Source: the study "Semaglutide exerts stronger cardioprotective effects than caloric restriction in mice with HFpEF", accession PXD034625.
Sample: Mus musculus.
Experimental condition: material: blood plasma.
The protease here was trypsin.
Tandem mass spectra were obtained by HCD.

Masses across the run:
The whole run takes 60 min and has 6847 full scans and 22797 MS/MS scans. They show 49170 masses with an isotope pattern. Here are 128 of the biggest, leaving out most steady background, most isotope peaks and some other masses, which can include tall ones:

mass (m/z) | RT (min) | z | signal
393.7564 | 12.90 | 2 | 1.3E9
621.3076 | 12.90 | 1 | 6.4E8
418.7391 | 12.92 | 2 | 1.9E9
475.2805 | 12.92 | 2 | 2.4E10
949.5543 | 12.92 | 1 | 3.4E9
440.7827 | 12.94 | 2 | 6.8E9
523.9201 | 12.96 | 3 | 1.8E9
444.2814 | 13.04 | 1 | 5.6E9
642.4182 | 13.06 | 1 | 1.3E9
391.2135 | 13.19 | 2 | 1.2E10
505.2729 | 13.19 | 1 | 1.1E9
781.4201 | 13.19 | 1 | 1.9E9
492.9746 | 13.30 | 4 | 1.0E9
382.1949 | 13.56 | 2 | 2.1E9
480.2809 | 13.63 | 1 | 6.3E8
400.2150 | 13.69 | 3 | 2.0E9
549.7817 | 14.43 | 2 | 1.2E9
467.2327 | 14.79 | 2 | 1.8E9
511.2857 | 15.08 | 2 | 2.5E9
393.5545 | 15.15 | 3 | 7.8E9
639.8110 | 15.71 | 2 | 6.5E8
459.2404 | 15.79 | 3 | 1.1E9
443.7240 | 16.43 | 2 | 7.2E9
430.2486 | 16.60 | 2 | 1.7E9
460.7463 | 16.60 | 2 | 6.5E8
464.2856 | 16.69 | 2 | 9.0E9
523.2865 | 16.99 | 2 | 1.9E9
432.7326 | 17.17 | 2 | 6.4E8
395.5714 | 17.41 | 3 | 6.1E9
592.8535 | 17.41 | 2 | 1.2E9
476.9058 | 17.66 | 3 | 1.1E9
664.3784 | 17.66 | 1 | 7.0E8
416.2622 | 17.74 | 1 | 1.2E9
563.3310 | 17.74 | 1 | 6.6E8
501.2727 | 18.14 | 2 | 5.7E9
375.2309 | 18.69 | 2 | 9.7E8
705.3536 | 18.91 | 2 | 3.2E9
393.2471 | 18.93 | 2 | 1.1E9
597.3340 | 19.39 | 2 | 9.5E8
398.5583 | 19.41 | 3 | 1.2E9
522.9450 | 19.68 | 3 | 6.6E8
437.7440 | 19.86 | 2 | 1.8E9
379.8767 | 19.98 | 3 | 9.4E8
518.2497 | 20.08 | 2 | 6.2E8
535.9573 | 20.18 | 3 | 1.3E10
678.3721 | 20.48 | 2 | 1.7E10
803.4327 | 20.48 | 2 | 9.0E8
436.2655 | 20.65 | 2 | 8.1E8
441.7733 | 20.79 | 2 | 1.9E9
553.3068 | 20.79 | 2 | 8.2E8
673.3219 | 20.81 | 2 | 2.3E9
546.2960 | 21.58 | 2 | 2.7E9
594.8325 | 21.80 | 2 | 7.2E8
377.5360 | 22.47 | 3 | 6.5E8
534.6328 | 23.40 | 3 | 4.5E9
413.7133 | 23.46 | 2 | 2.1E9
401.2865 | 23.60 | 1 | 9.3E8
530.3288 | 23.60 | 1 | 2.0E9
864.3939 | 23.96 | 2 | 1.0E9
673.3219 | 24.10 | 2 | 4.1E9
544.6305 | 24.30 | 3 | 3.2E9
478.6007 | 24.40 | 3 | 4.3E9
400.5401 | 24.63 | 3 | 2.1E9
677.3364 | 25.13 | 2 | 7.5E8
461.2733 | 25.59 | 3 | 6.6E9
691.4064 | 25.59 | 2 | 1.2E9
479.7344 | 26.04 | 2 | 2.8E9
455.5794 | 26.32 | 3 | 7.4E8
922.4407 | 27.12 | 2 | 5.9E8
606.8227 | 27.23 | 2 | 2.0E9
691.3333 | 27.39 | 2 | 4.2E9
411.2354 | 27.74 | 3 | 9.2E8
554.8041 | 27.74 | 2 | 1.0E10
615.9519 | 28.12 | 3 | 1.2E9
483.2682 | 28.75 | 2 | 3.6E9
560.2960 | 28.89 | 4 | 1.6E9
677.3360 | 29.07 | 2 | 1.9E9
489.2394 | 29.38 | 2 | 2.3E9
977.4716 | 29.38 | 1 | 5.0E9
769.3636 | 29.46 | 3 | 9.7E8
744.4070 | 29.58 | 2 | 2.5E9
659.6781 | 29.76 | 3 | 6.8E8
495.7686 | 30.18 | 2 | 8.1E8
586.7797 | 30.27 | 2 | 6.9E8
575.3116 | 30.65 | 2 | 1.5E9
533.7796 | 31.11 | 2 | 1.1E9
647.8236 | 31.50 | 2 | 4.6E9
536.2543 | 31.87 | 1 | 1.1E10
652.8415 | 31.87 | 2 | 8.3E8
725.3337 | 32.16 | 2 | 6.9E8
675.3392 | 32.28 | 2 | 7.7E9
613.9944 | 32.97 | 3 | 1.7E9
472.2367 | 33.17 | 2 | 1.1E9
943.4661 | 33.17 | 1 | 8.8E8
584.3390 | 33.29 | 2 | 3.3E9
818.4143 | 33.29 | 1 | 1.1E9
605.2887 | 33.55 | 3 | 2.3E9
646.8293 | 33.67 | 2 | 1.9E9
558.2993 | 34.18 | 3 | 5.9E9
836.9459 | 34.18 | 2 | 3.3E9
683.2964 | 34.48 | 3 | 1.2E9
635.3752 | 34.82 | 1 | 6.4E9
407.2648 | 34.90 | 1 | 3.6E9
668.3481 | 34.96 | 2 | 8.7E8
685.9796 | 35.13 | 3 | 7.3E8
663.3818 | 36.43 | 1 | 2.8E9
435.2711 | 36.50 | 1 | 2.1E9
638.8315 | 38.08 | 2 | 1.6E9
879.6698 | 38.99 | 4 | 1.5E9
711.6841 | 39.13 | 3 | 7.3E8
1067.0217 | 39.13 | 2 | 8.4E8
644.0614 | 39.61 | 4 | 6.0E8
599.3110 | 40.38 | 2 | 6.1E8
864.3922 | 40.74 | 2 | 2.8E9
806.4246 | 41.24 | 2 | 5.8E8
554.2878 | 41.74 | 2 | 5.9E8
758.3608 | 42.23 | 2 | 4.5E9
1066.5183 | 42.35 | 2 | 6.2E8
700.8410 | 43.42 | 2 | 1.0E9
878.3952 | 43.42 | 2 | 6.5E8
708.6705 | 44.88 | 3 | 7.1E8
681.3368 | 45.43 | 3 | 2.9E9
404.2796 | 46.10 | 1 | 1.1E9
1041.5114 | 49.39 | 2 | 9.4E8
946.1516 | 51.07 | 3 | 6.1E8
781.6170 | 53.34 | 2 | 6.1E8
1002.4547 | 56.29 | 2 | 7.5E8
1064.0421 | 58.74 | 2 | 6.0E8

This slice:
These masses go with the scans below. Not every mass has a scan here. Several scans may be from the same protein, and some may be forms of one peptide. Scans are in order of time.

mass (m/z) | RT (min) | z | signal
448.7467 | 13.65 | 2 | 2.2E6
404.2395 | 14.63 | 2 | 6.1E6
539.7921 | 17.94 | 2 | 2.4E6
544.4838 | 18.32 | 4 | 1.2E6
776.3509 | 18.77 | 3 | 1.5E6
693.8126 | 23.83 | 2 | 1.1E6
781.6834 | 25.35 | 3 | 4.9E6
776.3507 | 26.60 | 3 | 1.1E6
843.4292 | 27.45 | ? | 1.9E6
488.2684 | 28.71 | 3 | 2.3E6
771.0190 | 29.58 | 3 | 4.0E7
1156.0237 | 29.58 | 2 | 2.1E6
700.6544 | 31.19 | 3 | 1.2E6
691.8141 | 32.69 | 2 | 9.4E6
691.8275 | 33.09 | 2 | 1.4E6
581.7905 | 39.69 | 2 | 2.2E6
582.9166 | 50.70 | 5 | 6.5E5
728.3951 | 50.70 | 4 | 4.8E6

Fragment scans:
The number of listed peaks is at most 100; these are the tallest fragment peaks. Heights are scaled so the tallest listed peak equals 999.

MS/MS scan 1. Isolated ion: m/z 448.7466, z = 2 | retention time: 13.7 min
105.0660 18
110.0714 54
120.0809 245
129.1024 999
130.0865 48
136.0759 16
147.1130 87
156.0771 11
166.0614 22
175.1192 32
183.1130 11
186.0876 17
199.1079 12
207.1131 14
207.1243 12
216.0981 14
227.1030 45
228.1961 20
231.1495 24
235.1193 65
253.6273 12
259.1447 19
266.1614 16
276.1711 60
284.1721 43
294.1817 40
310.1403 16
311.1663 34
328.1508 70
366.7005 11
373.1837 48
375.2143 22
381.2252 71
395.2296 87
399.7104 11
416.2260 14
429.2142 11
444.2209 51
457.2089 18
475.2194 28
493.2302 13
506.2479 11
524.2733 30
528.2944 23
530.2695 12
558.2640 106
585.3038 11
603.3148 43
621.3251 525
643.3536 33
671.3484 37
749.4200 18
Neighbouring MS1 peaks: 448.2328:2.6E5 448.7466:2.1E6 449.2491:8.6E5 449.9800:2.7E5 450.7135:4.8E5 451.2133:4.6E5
Likeliest peptide: FKPETFK
Assignment confidence: 99%
From: Calcium-activated chloride channel regulator 3A-1 (Clca3a1, Q9QX15)
Assigned peaks: immonium F 120.0809, y1-H2O 129.1024, y1-NH3 130.0865, y1 147.1130, b2-NH3 259.1447, b2 276.1711, y2 294.1817, internal PET-H2O 310.1403, y5^2 311.1663, internal PET 328.1508, y6-NH3^2 366.7005, y6^2 375.2143, y3 395.2296, internal PETF 475.2194, y4 524.2733, b5-H2O 585.3038, b5 603.3148, y5 621.3251, y6 749.4200

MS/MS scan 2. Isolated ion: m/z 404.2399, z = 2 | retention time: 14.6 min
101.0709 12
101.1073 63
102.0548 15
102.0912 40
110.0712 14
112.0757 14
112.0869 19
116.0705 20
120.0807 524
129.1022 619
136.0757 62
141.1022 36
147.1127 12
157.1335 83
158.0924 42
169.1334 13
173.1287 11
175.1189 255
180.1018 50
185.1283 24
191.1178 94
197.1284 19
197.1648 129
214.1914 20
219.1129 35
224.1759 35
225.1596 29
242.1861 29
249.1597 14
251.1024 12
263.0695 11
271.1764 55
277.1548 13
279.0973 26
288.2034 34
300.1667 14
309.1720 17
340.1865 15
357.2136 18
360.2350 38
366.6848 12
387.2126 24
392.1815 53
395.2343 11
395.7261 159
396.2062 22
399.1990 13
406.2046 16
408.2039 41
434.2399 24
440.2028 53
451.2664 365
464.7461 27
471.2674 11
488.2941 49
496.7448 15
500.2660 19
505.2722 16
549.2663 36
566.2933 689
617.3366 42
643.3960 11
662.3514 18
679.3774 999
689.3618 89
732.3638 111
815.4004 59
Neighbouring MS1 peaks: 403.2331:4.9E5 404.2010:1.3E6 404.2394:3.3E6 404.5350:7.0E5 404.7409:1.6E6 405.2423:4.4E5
Likeliest peptide: unidentified

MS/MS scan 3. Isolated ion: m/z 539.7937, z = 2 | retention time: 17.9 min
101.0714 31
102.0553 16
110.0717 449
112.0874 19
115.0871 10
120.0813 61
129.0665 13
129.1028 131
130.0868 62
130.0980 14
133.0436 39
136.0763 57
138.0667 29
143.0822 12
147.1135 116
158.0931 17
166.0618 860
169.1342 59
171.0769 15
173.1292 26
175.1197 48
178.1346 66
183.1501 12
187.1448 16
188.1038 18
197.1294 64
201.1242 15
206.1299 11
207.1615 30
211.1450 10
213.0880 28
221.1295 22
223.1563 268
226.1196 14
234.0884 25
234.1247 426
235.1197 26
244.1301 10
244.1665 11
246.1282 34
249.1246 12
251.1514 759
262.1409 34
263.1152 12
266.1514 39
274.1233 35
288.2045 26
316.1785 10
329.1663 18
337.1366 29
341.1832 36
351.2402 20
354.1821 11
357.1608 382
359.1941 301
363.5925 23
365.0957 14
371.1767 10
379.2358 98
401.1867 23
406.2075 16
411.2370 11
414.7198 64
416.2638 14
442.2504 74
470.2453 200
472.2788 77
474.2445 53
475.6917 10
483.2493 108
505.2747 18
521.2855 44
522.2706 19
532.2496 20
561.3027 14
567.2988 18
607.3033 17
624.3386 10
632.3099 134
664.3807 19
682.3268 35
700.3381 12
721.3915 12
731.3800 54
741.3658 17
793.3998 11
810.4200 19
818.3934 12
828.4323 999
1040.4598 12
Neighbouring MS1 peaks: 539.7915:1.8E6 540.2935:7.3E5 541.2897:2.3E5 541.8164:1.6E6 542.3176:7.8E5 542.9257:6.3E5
Likeliest peptide: IHPVC[Carbamidomethyl]LPDK
Assignment confidence: 90%
From: Prothrombin (F2, P19221)
Assigned peaks: immonium H 110.0717, y1-H2O 129.1028, y1-NH3 130.0868, immonium C(cam) 133.0436, y1 147.1135, internal PV-CO 169.1342, internal LP-CO 183.1501, internal PV 197.1294, internal LP 211.1450, internal PD 213.0880, a2 223.1563, internal HP 235.1197, y2-H2O 244.1301, internal C[Carbamidomethyl]L-CO 246.1282, b2 251.1514, y2 262.1409, internal C[Carbamidomethyl]L 274.1233, y3-H2O 341.1832, internal PVC[Carbamidomethyl] 357.1608, y3 359.1941, internal C[Carbamidomethyl]LP 371.1767, y7-NH3^2 406.2075, y7^2 414.7198, internal PVC[Carbamidomethyl]L 470.2453, y4 472.2788, y8-H2O^2 474.2445, y8^2 483.2493, internal PVC[Carbamidomethyl]LP 567.2988, b5 607.3033, y5 632.3099, internal PVC[Carbamidomethyl]LPD 682.3268, y6 731.3800, y7-H2O 810.4200, y7 828.4323

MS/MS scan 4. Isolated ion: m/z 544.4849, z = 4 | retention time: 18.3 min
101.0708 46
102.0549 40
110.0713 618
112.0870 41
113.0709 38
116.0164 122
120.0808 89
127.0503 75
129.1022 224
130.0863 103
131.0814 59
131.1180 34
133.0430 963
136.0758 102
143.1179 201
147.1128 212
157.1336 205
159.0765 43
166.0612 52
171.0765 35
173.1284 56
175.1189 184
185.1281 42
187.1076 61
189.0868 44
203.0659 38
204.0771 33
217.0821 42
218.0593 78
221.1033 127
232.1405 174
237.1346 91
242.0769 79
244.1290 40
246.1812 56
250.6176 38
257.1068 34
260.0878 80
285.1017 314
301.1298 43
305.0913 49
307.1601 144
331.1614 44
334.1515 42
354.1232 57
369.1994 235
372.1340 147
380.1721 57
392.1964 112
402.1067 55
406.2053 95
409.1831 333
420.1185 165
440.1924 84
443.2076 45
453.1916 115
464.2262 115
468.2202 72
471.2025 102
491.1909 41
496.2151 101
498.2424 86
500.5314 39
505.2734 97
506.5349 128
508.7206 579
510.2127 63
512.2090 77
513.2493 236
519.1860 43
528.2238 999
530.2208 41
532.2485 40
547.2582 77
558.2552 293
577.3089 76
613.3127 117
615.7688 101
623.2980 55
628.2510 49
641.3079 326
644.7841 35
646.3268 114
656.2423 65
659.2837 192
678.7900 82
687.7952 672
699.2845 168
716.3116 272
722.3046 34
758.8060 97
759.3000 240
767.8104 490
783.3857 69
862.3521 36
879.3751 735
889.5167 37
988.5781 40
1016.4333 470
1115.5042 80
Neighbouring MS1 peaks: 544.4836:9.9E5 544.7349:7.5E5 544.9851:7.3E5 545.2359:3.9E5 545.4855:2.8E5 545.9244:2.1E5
Likeliest peptide: M[Oxidation]HSVGIC[Carbamidomethyl]GSDVHYW[Dioxidation]EHGR
Assignment confidence: 85%
From: Sorbitol dehydrogenase (Sord, Q64442)
Assigned peaks: immonium E 102.0549, immonium H 110.0713, immonium R-NH3 112.0870, immonium C(cam) 133.0430, immonium Y 136.0758, y1 175.1189, internal SV 187.1076, internal SD 203.0659, internal C[Carbamidomethyl]G 218.0593, b2-CH4SO 221.1033, y2 232.1405, internal VH 237.1346, internal GSD-H2O 242.0769, internal SVG 244.1290, a2 257.1068, internal GSD 260.0878, b2 285.1017, internal HY 301.1298, internal C[Carbamidomethyl]GS 305.0913, b3-H2O 354.1232, y3 369.1994, b3 372.1340, internal C[Carbamidomethyl]GSD 420.1185, y6^2 440.1924, a4 443.2076, b4-H2O 453.1916, b5-CH4SO 464.2262, b4 471.2025, y4 498.2424, y7^2 508.7206, b5-H2O 510.2127, y12^3 512.2090, b5 528.2238, y8^2 558.2552, b6-CH4SO 577.3089, a6 613.3127, y9^2 615.7688, b6-H2O 623.2980, b6 641.3079, y10^2 659.2837, y11-H2O^2 678.7900, y11^2 687.7952, y5-NH3 699.2845, y5 716.3116, y12-H2O^2 758.8060, y12-NH3^2 759.3000, y12^2 767.8104, y6-NH3 862.3521, y6 879.3751, y7 1016.4333, y8 1115.5042

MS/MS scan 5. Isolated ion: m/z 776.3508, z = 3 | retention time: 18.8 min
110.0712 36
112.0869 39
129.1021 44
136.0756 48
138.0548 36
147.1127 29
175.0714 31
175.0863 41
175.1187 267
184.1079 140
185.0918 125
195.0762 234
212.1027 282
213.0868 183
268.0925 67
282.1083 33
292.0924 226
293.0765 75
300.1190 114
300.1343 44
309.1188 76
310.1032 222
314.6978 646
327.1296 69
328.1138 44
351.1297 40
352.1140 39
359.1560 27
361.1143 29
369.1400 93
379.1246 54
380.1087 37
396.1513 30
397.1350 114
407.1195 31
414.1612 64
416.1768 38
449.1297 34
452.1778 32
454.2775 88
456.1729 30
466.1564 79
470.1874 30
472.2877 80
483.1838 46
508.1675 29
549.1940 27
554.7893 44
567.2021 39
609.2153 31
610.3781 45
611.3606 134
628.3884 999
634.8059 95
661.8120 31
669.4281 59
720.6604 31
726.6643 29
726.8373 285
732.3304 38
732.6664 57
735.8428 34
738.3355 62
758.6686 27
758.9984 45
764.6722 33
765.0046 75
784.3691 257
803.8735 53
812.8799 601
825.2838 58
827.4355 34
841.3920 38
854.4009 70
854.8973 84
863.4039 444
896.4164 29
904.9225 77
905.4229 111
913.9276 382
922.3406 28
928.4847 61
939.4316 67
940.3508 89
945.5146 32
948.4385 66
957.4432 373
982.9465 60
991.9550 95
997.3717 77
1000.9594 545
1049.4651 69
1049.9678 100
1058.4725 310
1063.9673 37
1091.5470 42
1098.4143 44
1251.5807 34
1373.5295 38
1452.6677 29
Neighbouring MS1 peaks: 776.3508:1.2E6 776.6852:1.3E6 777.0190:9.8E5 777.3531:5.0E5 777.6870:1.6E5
Likeliest peptide: NPDSSTTGPW[Oxidation]C[Carbamidomethyl]YTTDPTVRR
Assignment confidence: 90%
From: Prothrombin (F2, P19221)
Assigned peaks: immonium R-NH3 112.0869, immonium Y 136.0756, internal SS 175.0714, y1 175.1187, a2 184.1079, internal PD-CO 185.0918, b2-NH3 195.0762, b2 212.1027, internal PD 213.0868, internal PDS-H2O 282.1083, internal PDS 300.1190, internal PW[Oxidation] 300.1343, b3-H2O 309.1188, b3-NH3 310.1032, y5^2 314.6978, b3 327.1296, b4-H2O 396.1513, b4-NH3 397.1350, b4 414.1612, internal PTVR 454.2775, b5-H2O 483.1838, y9^2 554.7893, y5-H2O 610.3781, y5-NH3 611.3606, y5 628.3884, y10^2 634.8059, y11-H2O^2 726.8373, y11^2 735.8428, y19^3 738.3355, y12^2 784.3691, y13-H2O^2 803.8735, y13^2 812.8799, y7-NH3 827.4355, y14-H2O^2 854.4009, y14-NH3^2 854.8973, y14^2 863.4039, y15-H2O^2 904.9225, y15-H2O^2+i 905.4229, y15^2 913.9276, y8-NH3 928.4847, y8 945.5146, y16-H2O^2 948.4385, y16^2 957.4432, y17-H2O^2 991.9550, y17^2 1000.9594, y18-H2O^2 1049.4651, y18-NH3^2 1049.9678, y18^2 1058.4725, y9-NH3 1091.5470, y10-NH3 1251.5807, y11-H2O 1452.6677

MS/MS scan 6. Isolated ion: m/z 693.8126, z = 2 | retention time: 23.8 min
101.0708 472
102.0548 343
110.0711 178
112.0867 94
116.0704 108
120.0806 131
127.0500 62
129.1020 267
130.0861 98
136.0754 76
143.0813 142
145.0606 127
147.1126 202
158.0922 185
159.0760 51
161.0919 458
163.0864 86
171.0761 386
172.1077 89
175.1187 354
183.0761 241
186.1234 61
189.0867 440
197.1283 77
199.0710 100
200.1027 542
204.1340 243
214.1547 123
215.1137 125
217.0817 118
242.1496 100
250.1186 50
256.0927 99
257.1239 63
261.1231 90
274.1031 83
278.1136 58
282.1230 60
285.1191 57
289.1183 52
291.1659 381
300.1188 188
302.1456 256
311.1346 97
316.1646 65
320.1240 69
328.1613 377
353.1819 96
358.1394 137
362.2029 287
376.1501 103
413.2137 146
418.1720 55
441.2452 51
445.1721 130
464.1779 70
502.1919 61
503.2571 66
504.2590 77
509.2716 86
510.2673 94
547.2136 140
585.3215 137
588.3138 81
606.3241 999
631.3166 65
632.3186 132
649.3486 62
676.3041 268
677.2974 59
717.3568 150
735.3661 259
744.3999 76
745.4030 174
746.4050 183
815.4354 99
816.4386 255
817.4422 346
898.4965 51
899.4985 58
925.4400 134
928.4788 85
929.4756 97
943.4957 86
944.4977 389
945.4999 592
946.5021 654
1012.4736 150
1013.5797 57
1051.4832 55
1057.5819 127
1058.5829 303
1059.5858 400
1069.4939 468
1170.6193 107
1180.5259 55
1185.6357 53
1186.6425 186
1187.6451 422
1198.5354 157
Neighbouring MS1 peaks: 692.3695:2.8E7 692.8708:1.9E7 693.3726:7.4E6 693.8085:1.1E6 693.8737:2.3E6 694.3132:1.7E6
Likeliest peptide: TSEGSW[Trp->Kynurenin]EPFASGK
Assignment confidence: 90%
From: Transthyretin (Ttr, P07309)
Assigned peaks: immonium E 102.0548, immonium F 120.0806, y1-H2O 129.1020, y1-NH3 130.0861, y1 147.1126, a2 161.0919, b2-H2O 171.0761, y2-H2O 186.1234, b2 189.0867, y2 204.1340, internal SEG-H2O 256.0927, internal SEG 274.1031, y3 291.1659, b3-H2O 300.1188, internal PFA 316.1646, y4 362.2029, internal EGSW[Trp->Kynurenin] 464.1779, y5 509.2716, y6-H2O 588.3138, y6 606.3241, y7-H2O 717.3568, y7 735.3661, y8 925.4400, y9 1012.4736, y10-H2O 1051.4832, y10 1069.4939, y11-H2O 1180.5259, y11 1198.5354

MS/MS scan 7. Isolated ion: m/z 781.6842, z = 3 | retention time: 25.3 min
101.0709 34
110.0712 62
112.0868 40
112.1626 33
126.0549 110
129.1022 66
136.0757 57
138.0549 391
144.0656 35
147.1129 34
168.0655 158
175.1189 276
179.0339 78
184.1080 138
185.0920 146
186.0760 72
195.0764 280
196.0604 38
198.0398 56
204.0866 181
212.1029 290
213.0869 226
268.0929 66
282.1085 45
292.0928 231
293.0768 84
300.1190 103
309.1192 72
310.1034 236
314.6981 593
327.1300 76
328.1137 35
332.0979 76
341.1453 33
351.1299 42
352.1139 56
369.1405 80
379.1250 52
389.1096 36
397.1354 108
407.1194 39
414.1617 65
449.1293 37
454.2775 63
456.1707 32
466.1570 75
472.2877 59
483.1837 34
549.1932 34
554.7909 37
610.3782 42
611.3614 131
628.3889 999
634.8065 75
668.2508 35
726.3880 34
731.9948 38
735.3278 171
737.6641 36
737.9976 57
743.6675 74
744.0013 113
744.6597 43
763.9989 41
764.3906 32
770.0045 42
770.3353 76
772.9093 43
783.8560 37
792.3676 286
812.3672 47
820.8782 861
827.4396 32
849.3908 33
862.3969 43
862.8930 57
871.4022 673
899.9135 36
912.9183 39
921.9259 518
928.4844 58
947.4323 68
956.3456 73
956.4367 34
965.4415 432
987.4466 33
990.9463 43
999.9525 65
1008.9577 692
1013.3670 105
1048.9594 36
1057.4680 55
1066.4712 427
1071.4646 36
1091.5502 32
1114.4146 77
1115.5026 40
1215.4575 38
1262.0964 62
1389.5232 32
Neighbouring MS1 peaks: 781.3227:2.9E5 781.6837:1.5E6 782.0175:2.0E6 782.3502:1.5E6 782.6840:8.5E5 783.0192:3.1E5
Compared with scan 5, the neutral mass is about 16.00 Da heavier. The peaks in common include that scan's b2, b3, b4, y1, y5, y5^2, y9^2 and y10^2. Shifted by that mass, divided by the ion's charge: that scan's y12^2 to 792.3676, y13^2 to 820.8782, y14^2 to 871.4022, y15^2 to 921.9259, y16^2 to 965.4415.
Likeliest peptide: NPDSSTTGPW[Dioxidation]C[Carbamidomethyl]YTTDPTVRR
Assignment confidence: 90%
From: Prothrombin (F2, P19221)
Assigned peaks: immonium R-NH3 112.0868, immonium Y 136.0757, y1 175.1189, a2 184.1080, internal PD-CO 185.0920, b2-NH3 195.0764, b2 212.1029, internal PD 213.0869, internal PDS-H2O 282.1085, internal PDS 300.1190, b3-H2O 309.1192, b3-NH3 310.1034, y5^2 314.6981, b3 327.1300, b4-NH3 397.1354, b4 414.1617, internal PTVR 454.2775, b5-H2O 483.1837, y9^2 554.7909, y5-H2O 610.3782, y5-NH3 611.3614, y5 628.3889, y10^2 634.8065, y6-NH3 726.3880, y11-NH3^2 735.3278, y19^3 743.6675, y19^3+i 744.0013, y12-NH3^2 783.8560, y12^2 792.3676, y13-NH3^2 812.3672, y13^2 820.8782, y7-NH3 827.4396, y14-H2O^2 862.3969, y14-NH3^2 862.8930, y14^2 871.4022, y15-H2O^2 912.9183, y15^2 921.9259, y8-NH3 928.4844, y16-H2O^2 956.4367, y16^2 965.4415, y17-H2O^2 999.9525, y17^2 1008.9577, y18-H2O^2 1057.4680, y18^2 1066.4712, y9-NH3 1091.5502

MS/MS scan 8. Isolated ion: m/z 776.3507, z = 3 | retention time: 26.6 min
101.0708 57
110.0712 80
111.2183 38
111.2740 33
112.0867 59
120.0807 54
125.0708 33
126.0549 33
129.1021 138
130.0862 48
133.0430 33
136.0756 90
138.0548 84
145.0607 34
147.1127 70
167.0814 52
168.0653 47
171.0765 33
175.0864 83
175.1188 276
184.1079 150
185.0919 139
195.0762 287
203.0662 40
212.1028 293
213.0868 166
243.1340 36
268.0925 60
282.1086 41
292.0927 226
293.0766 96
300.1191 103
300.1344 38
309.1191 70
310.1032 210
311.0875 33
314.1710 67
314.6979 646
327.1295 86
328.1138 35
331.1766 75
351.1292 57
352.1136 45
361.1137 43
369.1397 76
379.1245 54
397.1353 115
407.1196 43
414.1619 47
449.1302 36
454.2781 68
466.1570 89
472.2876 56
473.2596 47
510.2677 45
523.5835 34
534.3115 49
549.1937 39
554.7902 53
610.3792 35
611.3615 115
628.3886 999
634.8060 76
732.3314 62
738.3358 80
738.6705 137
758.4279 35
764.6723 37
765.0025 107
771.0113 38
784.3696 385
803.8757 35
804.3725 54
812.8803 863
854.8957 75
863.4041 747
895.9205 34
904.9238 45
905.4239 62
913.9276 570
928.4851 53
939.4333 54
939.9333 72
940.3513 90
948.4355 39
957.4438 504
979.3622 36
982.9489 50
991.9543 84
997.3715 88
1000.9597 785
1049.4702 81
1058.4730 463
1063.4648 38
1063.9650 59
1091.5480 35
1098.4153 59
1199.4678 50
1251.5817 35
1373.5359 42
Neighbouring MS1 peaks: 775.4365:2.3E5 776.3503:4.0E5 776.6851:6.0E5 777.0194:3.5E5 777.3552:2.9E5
Same precursor as scan 5, but 8 min later. Shared peaks include that scan's y12^2, y13^2, y14^2, y15^2, y16^2, y17^2, y18^2 and y19^3.
Likeliest peptide: NPDSSTTGPW[Oxidation]C[Carbamidomethyl]YTTDPTVRR
Assignment confidence: 55%
Lower-ranked matches: NPDSSTTGP[Oxidation]WC[Carbamidomethyl]YTTDPTVRR [15%]
From: Prothrombin (F2, P19221), if the peptide is right
Assigned peaks for the leading candidate: immonium R-NH3 112.0867, immonium C(cam) 133.0430, immonium Y 136.0756, y1 175.1188, a2 184.1079, internal PD-CO 185.0919, b2-NH3 195.0762, internal DS 203.0662, b2 212.1028, internal PD 213.0868, internal PDS-H2O 282.1086, internal PDS 300.1191, internal PW[Oxidation] 300.1344, b3-H2O 309.1191, b3-NH3 310.1032, y5^2 314.6979, b3 327.1295, b4-NH3 397.1353, b4 414.1619, internal PTVR 454.2781, y8^2 473.2596, y9^2 554.7902, y5-H2O 610.3792, y5-NH3 611.3615, y5 628.3886, y10^2 634.8060, y19^3 738.3358, y19^3+i 738.6705, y12^2 784.3696, y13-H2O^2 803.8757, y13-NH3^2 804.3725, y13^2 812.8803, y14-NH3^2 854.8957, y14^2 863.4041, y15-H2O^2 904.9238, y15-H2O^2+i 905.4239, y15^2 913.9276, y8-NH3 928.4851, y16-H2O^2 948.4355, y16^2 957.4438, y17-H2O^2 991.9543, y17^2 1000.9597, y18-H2O^2 1049.4702, y18^2 1058.4730, y9-NH3 1091.5480, y10-NH3 1251.5817

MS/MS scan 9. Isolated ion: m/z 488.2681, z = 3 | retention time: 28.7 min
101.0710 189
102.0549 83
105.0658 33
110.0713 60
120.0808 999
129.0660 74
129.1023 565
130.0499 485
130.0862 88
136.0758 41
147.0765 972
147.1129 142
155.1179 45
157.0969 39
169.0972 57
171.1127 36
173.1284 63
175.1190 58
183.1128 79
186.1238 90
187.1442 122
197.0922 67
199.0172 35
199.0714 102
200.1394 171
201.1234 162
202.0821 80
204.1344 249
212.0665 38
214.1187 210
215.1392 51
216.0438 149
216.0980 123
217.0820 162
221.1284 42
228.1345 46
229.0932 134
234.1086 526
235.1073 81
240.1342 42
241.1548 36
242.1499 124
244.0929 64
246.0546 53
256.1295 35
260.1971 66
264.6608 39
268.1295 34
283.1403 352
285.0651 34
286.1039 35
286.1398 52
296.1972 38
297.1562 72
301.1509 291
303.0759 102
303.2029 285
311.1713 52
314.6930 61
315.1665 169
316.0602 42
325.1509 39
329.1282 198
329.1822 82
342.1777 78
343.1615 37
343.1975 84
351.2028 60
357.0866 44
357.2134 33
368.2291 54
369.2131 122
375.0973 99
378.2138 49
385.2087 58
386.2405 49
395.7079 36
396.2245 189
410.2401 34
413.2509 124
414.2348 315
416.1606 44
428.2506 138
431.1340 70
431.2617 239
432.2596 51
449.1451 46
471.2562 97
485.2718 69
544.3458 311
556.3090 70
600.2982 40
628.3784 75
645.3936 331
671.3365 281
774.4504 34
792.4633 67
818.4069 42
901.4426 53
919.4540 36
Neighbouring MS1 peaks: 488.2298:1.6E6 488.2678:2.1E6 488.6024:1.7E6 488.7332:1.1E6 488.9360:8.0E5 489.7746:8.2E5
Likeliest peptide: AKEVGADFTIQVGK
Assignment confidence: 99%
From: Sorbitol dehydrogenase (Sord, Q64442)
Assigned peaks: immonium Q 101.0710, immonium E 102.0549, immonium F 120.0808, y1-H2O 129.1023, y1-NH3 130.0862, y1 147.1129, b2-NH3 183.1128, y2-H2O 186.1238, b2 200.1394, y2 204.1344, internal VGA 228.1345, internal GAD 244.0929, internal EVG-H2O 268.1295, internal EVG 286.1398, y3 303.2029, b3-H2O 311.1713, b3 329.1822, internal VGAD 343.1615, internal TIQ 343.1975, internal KEV 357.2134, b4-H2O 410.2401, y4-H2O 413.2509, y4-NH3 414.2348, b4 428.2506, y4 431.2617, b5 485.2718, y5 544.3458, b6 556.3090, y6 645.3936, b7 671.3365, y7-H2O 774.4504, y7 792.4633, b8 818.4069, b9-H2O 901.4426, b9 919.4540

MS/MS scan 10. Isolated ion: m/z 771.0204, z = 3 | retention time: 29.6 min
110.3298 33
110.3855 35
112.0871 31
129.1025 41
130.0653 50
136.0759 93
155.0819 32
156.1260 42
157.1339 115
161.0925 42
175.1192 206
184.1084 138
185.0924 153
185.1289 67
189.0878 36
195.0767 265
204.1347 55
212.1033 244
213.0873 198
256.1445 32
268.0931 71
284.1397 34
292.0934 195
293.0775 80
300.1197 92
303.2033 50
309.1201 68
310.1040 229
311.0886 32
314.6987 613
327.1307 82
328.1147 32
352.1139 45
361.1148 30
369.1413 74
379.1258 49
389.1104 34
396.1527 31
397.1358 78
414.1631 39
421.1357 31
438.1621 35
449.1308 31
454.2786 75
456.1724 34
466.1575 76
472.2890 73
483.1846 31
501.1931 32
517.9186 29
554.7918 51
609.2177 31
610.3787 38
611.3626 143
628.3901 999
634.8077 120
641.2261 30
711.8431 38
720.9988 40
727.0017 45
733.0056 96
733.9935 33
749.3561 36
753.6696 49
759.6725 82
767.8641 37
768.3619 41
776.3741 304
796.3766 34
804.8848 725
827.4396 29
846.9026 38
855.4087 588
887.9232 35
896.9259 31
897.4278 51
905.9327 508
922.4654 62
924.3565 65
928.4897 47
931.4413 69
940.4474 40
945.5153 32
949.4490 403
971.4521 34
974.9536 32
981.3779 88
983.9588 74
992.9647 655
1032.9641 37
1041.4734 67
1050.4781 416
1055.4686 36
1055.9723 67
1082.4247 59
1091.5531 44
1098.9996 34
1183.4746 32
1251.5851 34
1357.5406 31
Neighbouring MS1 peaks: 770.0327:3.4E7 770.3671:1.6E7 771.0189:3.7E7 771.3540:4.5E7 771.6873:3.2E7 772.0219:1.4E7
Compared with scan 5, this peptide measures about 15.99 Da lighter. Recurring here: that scan's b3, b4, y1, y5, y5^2, y8, y9^2 and y10^2. Moved by the same mass, divided by the ion's charge: that scan's y12^2 to 776.3741, y13^2 to 804.8848, y14^2 to 855.4087, y15^2 to 905.9327, y16^2 to 949.4490.
Likeliest peptide: NPDSSTTGPWC[Carbamidomethyl]YTTDPTVRR
Assignment confidence: 99%
From: Prothrombin (F2, P19221)
Assigned peaks: immonium R-NH3 112.0871, immonium Y 136.0759, internal GP 155.0819, internal ST-CO 161.0925, y1 175.1192, a2 184.1084, internal PD-CO 185.0924, internal ST 189.0878, b2-NH3 195.0767, b2 212.1033, internal PD 213.0873, internal PW-CO 256.1445, internal PW 284.1397, internal PDS 300.1197, b3-H2O 309.1201, b3-NH3 310.1040, y5^2 314.6987, b3 327.1307, b4-H2O 396.1527, b4-NH3 397.1358, b4 414.1631, internal PTVR 454.2786, b5-H2O 483.1846, b5 501.1931, y9^2 554.7918, y5-H2O 610.3787, y5-NH3 611.3626, y5 628.3901, y10^2 634.8077, y19^3 733.0056, y12-NH3^2 767.8641, y12-NH3^2+i 768.3619, y12^2 776.3741, y13-NH3^2 796.3766, y13^2 804.8848, y7-NH3 827.4396, y14-NH3^2 846.9026, y14^2 855.4087, y15-H2O^2 896.9259, y15-NH3^2 897.4278, y15^2 905.9327, y8-NH3 928.4897, y16-H2O^2 940.4474, y8 945.5153, y16^2 949.4490, y17-H2O^2 983.9588, y17^2 992.9647, y18-H2O^2 1041.4734, y18^2 1050.4781, y9-NH3 1091.5531, y19^2 1098.9996, y10-NH3 1251.5851

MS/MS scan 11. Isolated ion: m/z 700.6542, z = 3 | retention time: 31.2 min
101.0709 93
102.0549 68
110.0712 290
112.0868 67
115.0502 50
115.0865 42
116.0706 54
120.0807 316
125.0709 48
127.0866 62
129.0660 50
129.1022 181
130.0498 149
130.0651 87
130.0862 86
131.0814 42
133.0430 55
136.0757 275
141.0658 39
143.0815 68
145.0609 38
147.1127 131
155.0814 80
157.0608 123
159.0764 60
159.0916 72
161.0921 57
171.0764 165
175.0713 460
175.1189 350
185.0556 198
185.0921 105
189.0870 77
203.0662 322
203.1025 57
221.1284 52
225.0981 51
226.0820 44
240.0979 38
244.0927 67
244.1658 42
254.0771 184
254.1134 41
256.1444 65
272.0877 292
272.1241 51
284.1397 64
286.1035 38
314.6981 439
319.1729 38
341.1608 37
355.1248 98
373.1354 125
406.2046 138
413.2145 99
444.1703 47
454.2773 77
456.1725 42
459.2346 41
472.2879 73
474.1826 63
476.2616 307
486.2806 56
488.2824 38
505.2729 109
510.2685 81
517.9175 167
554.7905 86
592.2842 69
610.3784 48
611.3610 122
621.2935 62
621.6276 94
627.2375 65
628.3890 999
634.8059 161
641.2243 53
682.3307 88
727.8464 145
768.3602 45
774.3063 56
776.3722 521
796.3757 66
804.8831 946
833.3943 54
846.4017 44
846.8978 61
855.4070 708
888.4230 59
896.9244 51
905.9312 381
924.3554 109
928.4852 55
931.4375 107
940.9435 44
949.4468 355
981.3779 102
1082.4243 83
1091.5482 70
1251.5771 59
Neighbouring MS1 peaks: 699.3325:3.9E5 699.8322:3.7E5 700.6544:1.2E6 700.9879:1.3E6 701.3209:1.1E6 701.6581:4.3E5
Compared with scan 10, this peptide measures about 211.10 Da lighter. The peaks in common include scan 10's y5^2, y9^2, y10^2, y12^2, y13^2, y14^2, y15^2 and y16^2. Shifted by that mass: that scan's b4 to 203.0662 (b2 here).
Likeliest peptide: DSSTTGPWC[Carbamidomethyl]YTTDPTVRR
Assignment confidence: 99%
From: Prothrombin (F2, P19221)
Assigned peaks: immonium R-NH3 112.0868, internal GP-CO 127.0866, internal TG-CO 131.0814, immonium C(cam) 133.0430, immonium Y 136.0757, internal TG-H2O 141.0658, internal GP 155.0814, internal TG 159.0764, immonium W 159.0916, internal ST-CO 161.0921, internal ST-H2O 171.0764, a2 175.0713, y1 175.1189, b2-H2O 185.0556, internal TT-H2O 185.0921, internal ST 189.0870, b2 203.0662, internal TT 203.1025, internal PW-CO 256.1444, b3-H2O 272.0877, internal PW 284.1397, y5^2 314.6981, internal GPW 341.1608, b4-H2O 373.1354, internal PWC[Carbamidomethyl] 444.1703, internal PTVR 454.2773, b5-H2O 474.1826, y9^2 554.7905, y5-H2O 610.3784, y5-NH3 611.3610, y5 628.3890, y10^2 634.8059, y11^2 727.8464, y12^2 776.3722, y13-NH3^2 796.3757, y13^2 804.8831, y14-H2O^2 846.4017, y14-NH3^2 846.8978, y14^2 855.4070, y15-H2O^2 896.9244, y15^2 905.9312, y8-NH3 928.4852, y16^2 949.4468, y9-NH3 1091.5482, y10-NH3 1251.5771

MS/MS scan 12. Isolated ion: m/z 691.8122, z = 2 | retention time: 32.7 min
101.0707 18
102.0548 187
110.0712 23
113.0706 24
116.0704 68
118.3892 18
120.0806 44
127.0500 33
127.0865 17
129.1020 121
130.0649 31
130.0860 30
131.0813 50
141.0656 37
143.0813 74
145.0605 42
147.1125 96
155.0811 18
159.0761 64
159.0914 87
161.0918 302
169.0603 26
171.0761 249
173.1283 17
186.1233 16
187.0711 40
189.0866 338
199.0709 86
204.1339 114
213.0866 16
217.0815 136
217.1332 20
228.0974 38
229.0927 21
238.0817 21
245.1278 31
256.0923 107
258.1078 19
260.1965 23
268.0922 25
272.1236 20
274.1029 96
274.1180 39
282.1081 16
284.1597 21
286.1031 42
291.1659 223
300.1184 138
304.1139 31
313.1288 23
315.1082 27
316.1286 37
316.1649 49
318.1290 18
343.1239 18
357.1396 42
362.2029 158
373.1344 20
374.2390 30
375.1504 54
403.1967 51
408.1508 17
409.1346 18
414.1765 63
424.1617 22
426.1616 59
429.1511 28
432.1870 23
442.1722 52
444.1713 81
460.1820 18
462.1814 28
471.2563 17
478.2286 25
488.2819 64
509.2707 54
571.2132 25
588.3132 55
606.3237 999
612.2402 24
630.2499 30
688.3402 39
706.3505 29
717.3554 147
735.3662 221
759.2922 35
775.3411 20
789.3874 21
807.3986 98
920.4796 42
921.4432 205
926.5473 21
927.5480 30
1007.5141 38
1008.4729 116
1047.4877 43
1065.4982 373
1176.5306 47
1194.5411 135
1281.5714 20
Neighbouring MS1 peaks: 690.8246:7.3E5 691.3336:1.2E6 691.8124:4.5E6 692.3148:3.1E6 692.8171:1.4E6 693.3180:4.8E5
Against scan 6, this peptide measures about 4.00 Da lighter. Shared peaks include that scan's b2, y1, y2, y3, y4, y5, y6 and y7. Shifted by that mass: scan 6's y8 to 921.4432, y9 to 1008.4729, y10 to 1065.4982, y11 to 1194.5411.
Likeliest peptide: TSEGSWEPFASGK
Assignment confidence: 99%
From: Transthyretin (Ttr, P07309)
Assigned peaks: immonium E 102.0548, immonium F 120.0806, internal GS-H2O 127.0500, y1-H2O 129.1020, y1-NH3 130.0860, internal AS-CO 131.0813, internal AS-H2O 141.0656, internal GS 145.0605, y1 147.1125, internal AS 159.0761, immonium W 159.0914, a2 161.0918, internal EG-H2O 169.0603, b2-H2O 171.0761, y2-H2O 186.1233, internal EG 187.0711, b2 189.0866, internal SE-H2O 199.0709, y2 204.1339, internal SE 217.0815, internal PF-CO 217.1332, internal PF 245.1278, internal SEG-H2O 256.0923, internal SEG 274.1029, internal SW 274.1180, y3 291.1659, b3-H2O 300.1184, internal WE 316.1286, internal PFA 316.1649, b3 318.1290, b4-H2O 357.1396, y4 362.2029, b4 375.1504, internal PFAS 403.1967, b5-H2O 444.1713, internal EGSW 460.1820, b5 462.1814, y5 509.2707, y6-H2O 588.3132, y6 606.3237, b6-H2O 630.2499, y7-H2O 717.3554, y7 735.3662, b7-H2O 759.2922, y8 921.4432, y9 1008.4729, y10-H2O 1047.4877, y10 1065.4982, y11-H2O 1176.5306, y11 1194.5411, y12 1281.5714

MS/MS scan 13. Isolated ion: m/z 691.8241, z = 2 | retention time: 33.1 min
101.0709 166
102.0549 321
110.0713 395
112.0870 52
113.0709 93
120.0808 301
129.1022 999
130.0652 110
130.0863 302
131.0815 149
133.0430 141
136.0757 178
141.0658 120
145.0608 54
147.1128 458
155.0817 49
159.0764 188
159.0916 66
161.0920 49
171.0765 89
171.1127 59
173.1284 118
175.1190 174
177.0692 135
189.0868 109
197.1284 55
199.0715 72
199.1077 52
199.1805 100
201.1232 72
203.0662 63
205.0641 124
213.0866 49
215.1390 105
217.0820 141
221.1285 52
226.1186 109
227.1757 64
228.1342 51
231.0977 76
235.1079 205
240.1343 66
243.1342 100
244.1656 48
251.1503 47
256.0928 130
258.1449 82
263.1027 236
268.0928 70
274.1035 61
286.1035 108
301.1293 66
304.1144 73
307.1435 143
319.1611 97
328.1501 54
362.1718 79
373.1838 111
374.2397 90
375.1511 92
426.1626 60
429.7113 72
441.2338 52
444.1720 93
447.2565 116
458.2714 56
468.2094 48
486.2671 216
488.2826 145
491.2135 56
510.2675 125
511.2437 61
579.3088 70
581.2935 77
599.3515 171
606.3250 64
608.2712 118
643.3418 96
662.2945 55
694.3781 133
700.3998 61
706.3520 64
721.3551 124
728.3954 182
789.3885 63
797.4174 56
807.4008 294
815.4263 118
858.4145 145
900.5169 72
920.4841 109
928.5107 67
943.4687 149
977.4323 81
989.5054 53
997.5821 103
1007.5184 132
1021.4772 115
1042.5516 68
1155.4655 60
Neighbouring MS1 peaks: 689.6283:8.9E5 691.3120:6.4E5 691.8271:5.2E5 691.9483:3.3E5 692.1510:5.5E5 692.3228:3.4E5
Likeliest peptide: N[Deamidated]FVYHLSDVC[Carbamidomethyl]K
Assignment confidence: 98%
From: Immunoglobulin J chain (Jchain, P01592)
Assigned peaks: immonium H 110.0713, immonium F 120.0808, y1-H2O 129.1022, y1-NH3 130.0863, immonium C(cam) 133.0430, immonium Y 136.0757, y1 147.1128, a2 235.1079, b2 263.1027, y2 307.1435, b3 362.1718, y7^2 429.7113, y8^2 511.2437, y5 608.2712, b5 662.2945, y6 721.3551, y7 858.4145, b8 977.4323, y8 1021.4772

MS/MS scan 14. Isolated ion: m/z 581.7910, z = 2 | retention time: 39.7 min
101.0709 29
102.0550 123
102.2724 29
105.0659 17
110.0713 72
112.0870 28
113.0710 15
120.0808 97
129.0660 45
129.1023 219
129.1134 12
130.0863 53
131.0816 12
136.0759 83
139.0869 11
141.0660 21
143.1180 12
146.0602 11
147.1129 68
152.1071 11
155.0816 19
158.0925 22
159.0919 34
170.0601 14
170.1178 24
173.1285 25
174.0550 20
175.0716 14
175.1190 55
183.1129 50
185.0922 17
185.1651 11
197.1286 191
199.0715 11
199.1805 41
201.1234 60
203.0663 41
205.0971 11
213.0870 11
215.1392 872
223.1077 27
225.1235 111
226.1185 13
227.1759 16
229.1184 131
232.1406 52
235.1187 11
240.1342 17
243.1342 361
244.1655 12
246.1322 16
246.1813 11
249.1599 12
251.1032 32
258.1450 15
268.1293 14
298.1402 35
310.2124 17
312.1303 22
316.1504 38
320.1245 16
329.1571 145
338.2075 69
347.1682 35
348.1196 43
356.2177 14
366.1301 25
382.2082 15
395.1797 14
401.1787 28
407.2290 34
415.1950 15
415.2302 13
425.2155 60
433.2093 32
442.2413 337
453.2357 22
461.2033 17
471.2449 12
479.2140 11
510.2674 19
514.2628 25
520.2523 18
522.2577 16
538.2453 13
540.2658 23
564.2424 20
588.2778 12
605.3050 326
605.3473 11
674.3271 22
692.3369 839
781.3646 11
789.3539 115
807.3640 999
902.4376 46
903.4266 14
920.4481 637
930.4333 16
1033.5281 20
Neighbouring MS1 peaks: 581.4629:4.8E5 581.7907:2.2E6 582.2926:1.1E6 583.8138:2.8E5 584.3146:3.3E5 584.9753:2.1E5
Likeliest peptide: ELLDSYID[Dehydrated]GR
Assignment confidence: 90%
From: Prothrombin (F2, P19221)
Assigned peaks: a1 102.0550, immonium R-NH3 112.0870, immonium R 129.1134, immonium Y 136.0759, y1-NH3 158.0925, internal DS-CO 175.0716, y1 175.1190, internal LL-CO 199.1805, internal LD-CO 201.1234, internal DS 203.0663, a2 215.1392, internal SY-CO 223.1077, b2-H2O 225.1235, internal LL 227.1759, internal LD 229.1184, y2 232.1406, b2 243.1342, internal SY 251.1032, internal ID[Dehydrated]G 268.1293, internal LDS-H2O 298.1402, y3-NH3 312.1303, internal LDS 316.1504, y3 329.1571, b3-H2O 338.2075, internal DSY-H2O 348.1196, b3 356.2177, internal DSY 366.1301, y7-H2O^2 395.1797, y4-NH3 425.2155, y4 442.2413, b4-H2O 453.2357, internal SYID[Dehydrated] 461.2033, b4 471.2449, internal LDSY 479.2140, b5-H2O 540.2658, y5-NH3 588.2778, y5 605.3050, y6-H2O 674.3271, y6 692.3369, y7-H2O 789.3539, y7 807.3640, y8-H2O 902.4376, y8-NH3 903.4266, y8 920.4481, y9 1033.5281

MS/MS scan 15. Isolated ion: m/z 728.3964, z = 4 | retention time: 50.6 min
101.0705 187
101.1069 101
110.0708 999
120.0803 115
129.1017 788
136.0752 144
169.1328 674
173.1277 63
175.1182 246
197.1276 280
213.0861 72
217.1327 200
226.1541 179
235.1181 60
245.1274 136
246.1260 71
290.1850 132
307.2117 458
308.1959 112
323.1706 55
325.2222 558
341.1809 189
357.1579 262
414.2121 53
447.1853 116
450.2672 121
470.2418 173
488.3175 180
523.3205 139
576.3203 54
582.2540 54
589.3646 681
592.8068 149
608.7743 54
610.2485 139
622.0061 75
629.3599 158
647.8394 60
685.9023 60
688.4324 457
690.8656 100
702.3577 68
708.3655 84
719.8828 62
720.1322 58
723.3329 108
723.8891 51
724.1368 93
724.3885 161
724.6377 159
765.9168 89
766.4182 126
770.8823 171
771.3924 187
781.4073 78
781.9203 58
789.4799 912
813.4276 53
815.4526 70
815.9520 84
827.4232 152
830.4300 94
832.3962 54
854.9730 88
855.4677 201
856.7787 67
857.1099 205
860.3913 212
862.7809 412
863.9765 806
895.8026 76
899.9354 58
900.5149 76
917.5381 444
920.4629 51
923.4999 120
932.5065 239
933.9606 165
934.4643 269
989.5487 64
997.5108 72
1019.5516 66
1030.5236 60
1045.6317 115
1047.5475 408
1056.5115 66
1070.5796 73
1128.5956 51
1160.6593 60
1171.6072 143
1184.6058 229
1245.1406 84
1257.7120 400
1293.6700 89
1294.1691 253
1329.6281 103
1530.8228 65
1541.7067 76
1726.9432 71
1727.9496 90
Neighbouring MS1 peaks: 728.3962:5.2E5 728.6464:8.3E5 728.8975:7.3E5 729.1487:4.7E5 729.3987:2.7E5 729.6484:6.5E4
Likeliest peptide: KPVPFSDYIHPVC[Carbamidomethyl]LPDKQTVTSLLR
Assignment confidence: 99%
From: Prothrombin (F2, P19221)
Assigned peaks: immonium Q 101.0705, a1 101.1069, immonium H 110.0708, immonium F 120.0803, immonium Y 136.0752, internal PV-CO 169.1328, y1 175.1182, internal PV 197.1276, internal PD 213.0861, internal PF-CO 217.1327, b2 226.1541, internal HP 235.1181, internal PF 245.1274, b3-H2O 307.2117, b3-NH3 308.1959, b3 325.2222, internal PDK 341.1809, internal PVC[Carbamidomethyl] 357.1579, internal YIH 414.2121, internal PFSD 447.1853, y8-H2O^2 450.2672, internal PVC[Carbamidomethyl]L 470.2418, y4 488.3175, y9^2 523.3205, y15^3 576.3203, y5 589.3646, b10^2 592.8068, internal PFSDY 610.2485, y16^3 622.0061, y11^2 629.3599, y12^2 685.9023, y6 688.4324, b12^2 690.8656, internal PFSDYI 723.3329, precursor-H2O^4 723.8891, precursor-NH3^4 724.1368, precursor-NH3^4+i 724.3885, precursor-NH3^4+2i 724.6377, y13^2 765.9168, y13^2+i 766.4182, b13^2 770.8823, y20^3 781.4073, y7 789.4799, y14^2 815.4526, y14^2+i 815.9520, b14^2 827.4232, y21^3 830.4300, y15-H2O^2 854.9730, y15-NH3^2 855.4677, y22^3 862.7809, y15^2 863.9765, y23^3 895.8026, y8-NH3 900.5149, y8 917.5381, y16-H2O^2 923.4999, y16^2 932.5065, b8 934.4643, b17^2 997.5108, a9 1019.5516, b9-NH3 1030.5236, y9 1045.6317, b9 1047.5475, y18^2 1070.5796, y10 1160.6593, y20^2 1171.6072, b10 1184.6058, y21^2 1245.1406, y11 1257.7120, y22^2 1293.6700, y22^2+i 1294.1691, y13 1530.8228, y15 1726.9432, y15+i 1727.9496

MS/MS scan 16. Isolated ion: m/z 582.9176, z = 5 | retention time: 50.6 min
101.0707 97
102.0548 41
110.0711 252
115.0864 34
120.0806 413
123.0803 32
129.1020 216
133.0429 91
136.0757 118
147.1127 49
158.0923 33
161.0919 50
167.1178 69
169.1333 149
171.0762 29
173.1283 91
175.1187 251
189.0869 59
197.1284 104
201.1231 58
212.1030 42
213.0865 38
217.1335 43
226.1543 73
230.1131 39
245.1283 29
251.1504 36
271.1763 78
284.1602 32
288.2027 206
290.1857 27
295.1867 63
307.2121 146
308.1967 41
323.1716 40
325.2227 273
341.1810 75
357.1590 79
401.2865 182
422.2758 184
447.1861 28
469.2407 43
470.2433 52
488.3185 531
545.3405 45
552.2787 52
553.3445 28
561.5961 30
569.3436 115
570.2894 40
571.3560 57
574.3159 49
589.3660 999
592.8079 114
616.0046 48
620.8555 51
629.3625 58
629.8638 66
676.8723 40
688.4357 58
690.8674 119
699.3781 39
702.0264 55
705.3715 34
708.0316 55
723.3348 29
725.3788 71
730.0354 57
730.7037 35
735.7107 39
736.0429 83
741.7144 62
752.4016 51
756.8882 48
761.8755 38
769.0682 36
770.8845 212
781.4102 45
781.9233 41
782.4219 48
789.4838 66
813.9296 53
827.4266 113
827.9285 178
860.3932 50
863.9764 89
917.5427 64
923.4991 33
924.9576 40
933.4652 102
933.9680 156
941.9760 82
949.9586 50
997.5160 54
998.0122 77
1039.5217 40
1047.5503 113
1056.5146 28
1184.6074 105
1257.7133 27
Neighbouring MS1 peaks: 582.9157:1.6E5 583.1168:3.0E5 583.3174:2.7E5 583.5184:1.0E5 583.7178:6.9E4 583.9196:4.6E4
Same neutral mass as scan 15, at another charge and at about the same time. Recurring here: that scan's y5, y6, y7, y8, y11, y11^2, y15^2 and y20^3.
Likeliest peptide: KPVPFSDYIHPVC[Carbamidomethyl]LPDKQTVTSLLR
Assignment confidence: 99%
From: Prothrombin (F2, P19221)
Assigned peaks: immonium Q 101.0707, immonium H 110.0711, immonium F 120.0806, immonium C(cam) 133.0429, immonium Y 136.0757, y1-NH3 158.0923, internal TS-CO 161.0919, internal PV-CO 169.1333, internal TS-H2O 171.0762, internal TV-CO 173.1283, y1 175.1187, internal TS 189.0869, internal PV 197.1284, internal TV 201.1231, internal QT-H2O 212.1030, internal PD 213.0865, internal PF-CO 217.1335, b2 226.1543, internal QT 230.1131, internal PF 245.1283, internal IH 251.1504, y2-NH3 271.1763, y2 288.2027, y5^2 295.1867, b3-H2O 307.2121, b3-NH3 308.1967, b3 325.2227, internal PDK 341.1810, internal PVC[Carbamidomethyl] 357.1590, y3 401.2865, b4 422.2758, internal PFSD 447.1861, internal PDKQ 469.2407, internal PVC[Carbamidomethyl]L 470.2433, y4 488.3185, b5 569.3436, internal PDKQT 570.2894, y5-H2O 571.3560, y5 589.3660, b10^2 592.8079, y11^2 629.3625, y11^2+i 629.8638, y6 688.4357, b12^2 690.8674, b18^3 708.0316, internal PFSDYI 723.3348, b19^3 741.7144, y19^3 752.4016, b13-H2O^2 761.8755, b13^2 770.8845, y20^3 781.4102, y7 789.4838, b14^2 827.4266, b14^2+i 827.9285, y15^2 863.9764, y8 917.5427, y16-H2O^2 923.4991, b16-NH3^2 924.9576, b16^2 933.4652, b16^2+i 933.9680, b17^2 997.5160, b17^2+i 998.0122, b9 1047.5503, b10 1184.6074, y11 1257.7133

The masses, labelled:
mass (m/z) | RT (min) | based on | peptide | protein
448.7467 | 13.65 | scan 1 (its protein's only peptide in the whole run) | FKPETFK | Clca3a1 (rests on one peptide)
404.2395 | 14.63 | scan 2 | unknown | -
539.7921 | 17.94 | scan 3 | IHPVC[Carbamidomethyl]LPDK | F2
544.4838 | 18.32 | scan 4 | M[Oxidation]HSVGIC[Carbamidomethyl]GSDVHYW[Dioxidation]EHGR | Sord
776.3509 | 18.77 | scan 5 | NPDSSTTGPW[Oxidation]C[Carbamidomethyl]YTTDPTVRR | F2
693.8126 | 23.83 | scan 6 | TSEGSW[Trp->Kynurenin]EPFASGK | Ttr
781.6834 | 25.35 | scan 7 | NPDSSTTGPW[Dioxidation]C[Carbamidomethyl]YTTDPTVRR | F2
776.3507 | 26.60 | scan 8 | NPDSSTTGPW[Oxidation]C[Carbamidomethyl]YTTDPTVRR (uncertain) | F2, if the peptide is right
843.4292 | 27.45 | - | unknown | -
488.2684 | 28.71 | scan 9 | AKEVGADFTIQVGK | Sord
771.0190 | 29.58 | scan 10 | NPDSSTTGPWC[Carbamidomethyl]YTTDPTVRR | F2
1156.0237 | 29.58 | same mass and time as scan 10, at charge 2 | NPDSSTTGPWC[Carbamidomethyl]YTTDPTVRR | F2
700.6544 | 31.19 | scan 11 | DSSTTGPWC[Carbamidomethyl]YTTDPTVRR | F2
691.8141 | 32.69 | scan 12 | TSEGSWEPFASGK | Ttr
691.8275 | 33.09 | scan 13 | N[Deamidated]FVYHLSDVC[Carbamidomethyl]K | Jchain
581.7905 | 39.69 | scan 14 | ELLDSYID[Dehydrated]GR | F2
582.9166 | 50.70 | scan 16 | KPVPFSDYIHPVC[Carbamidomethyl]LPDKQTVTSLLR | F2
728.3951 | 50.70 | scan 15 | KPVPFSDYIHPVC[Carbamidomethyl]LPDKQTVTSLLR | F2

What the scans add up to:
- Scans 3, 5, 7, 10, 11, 14, 15 and 16: 5 peptides of Prothrombin (F2, P19221). These scans cover residues 160-179, 351-360 and 467-491 of its 618 residues. Scan 8 may belong here too.
- Scans 4 and 9: 2 peptides of Sorbitol dehydrogenase (Sord, Q64442). These scans cover residues 39-56 and 213-226 of its 357 residues.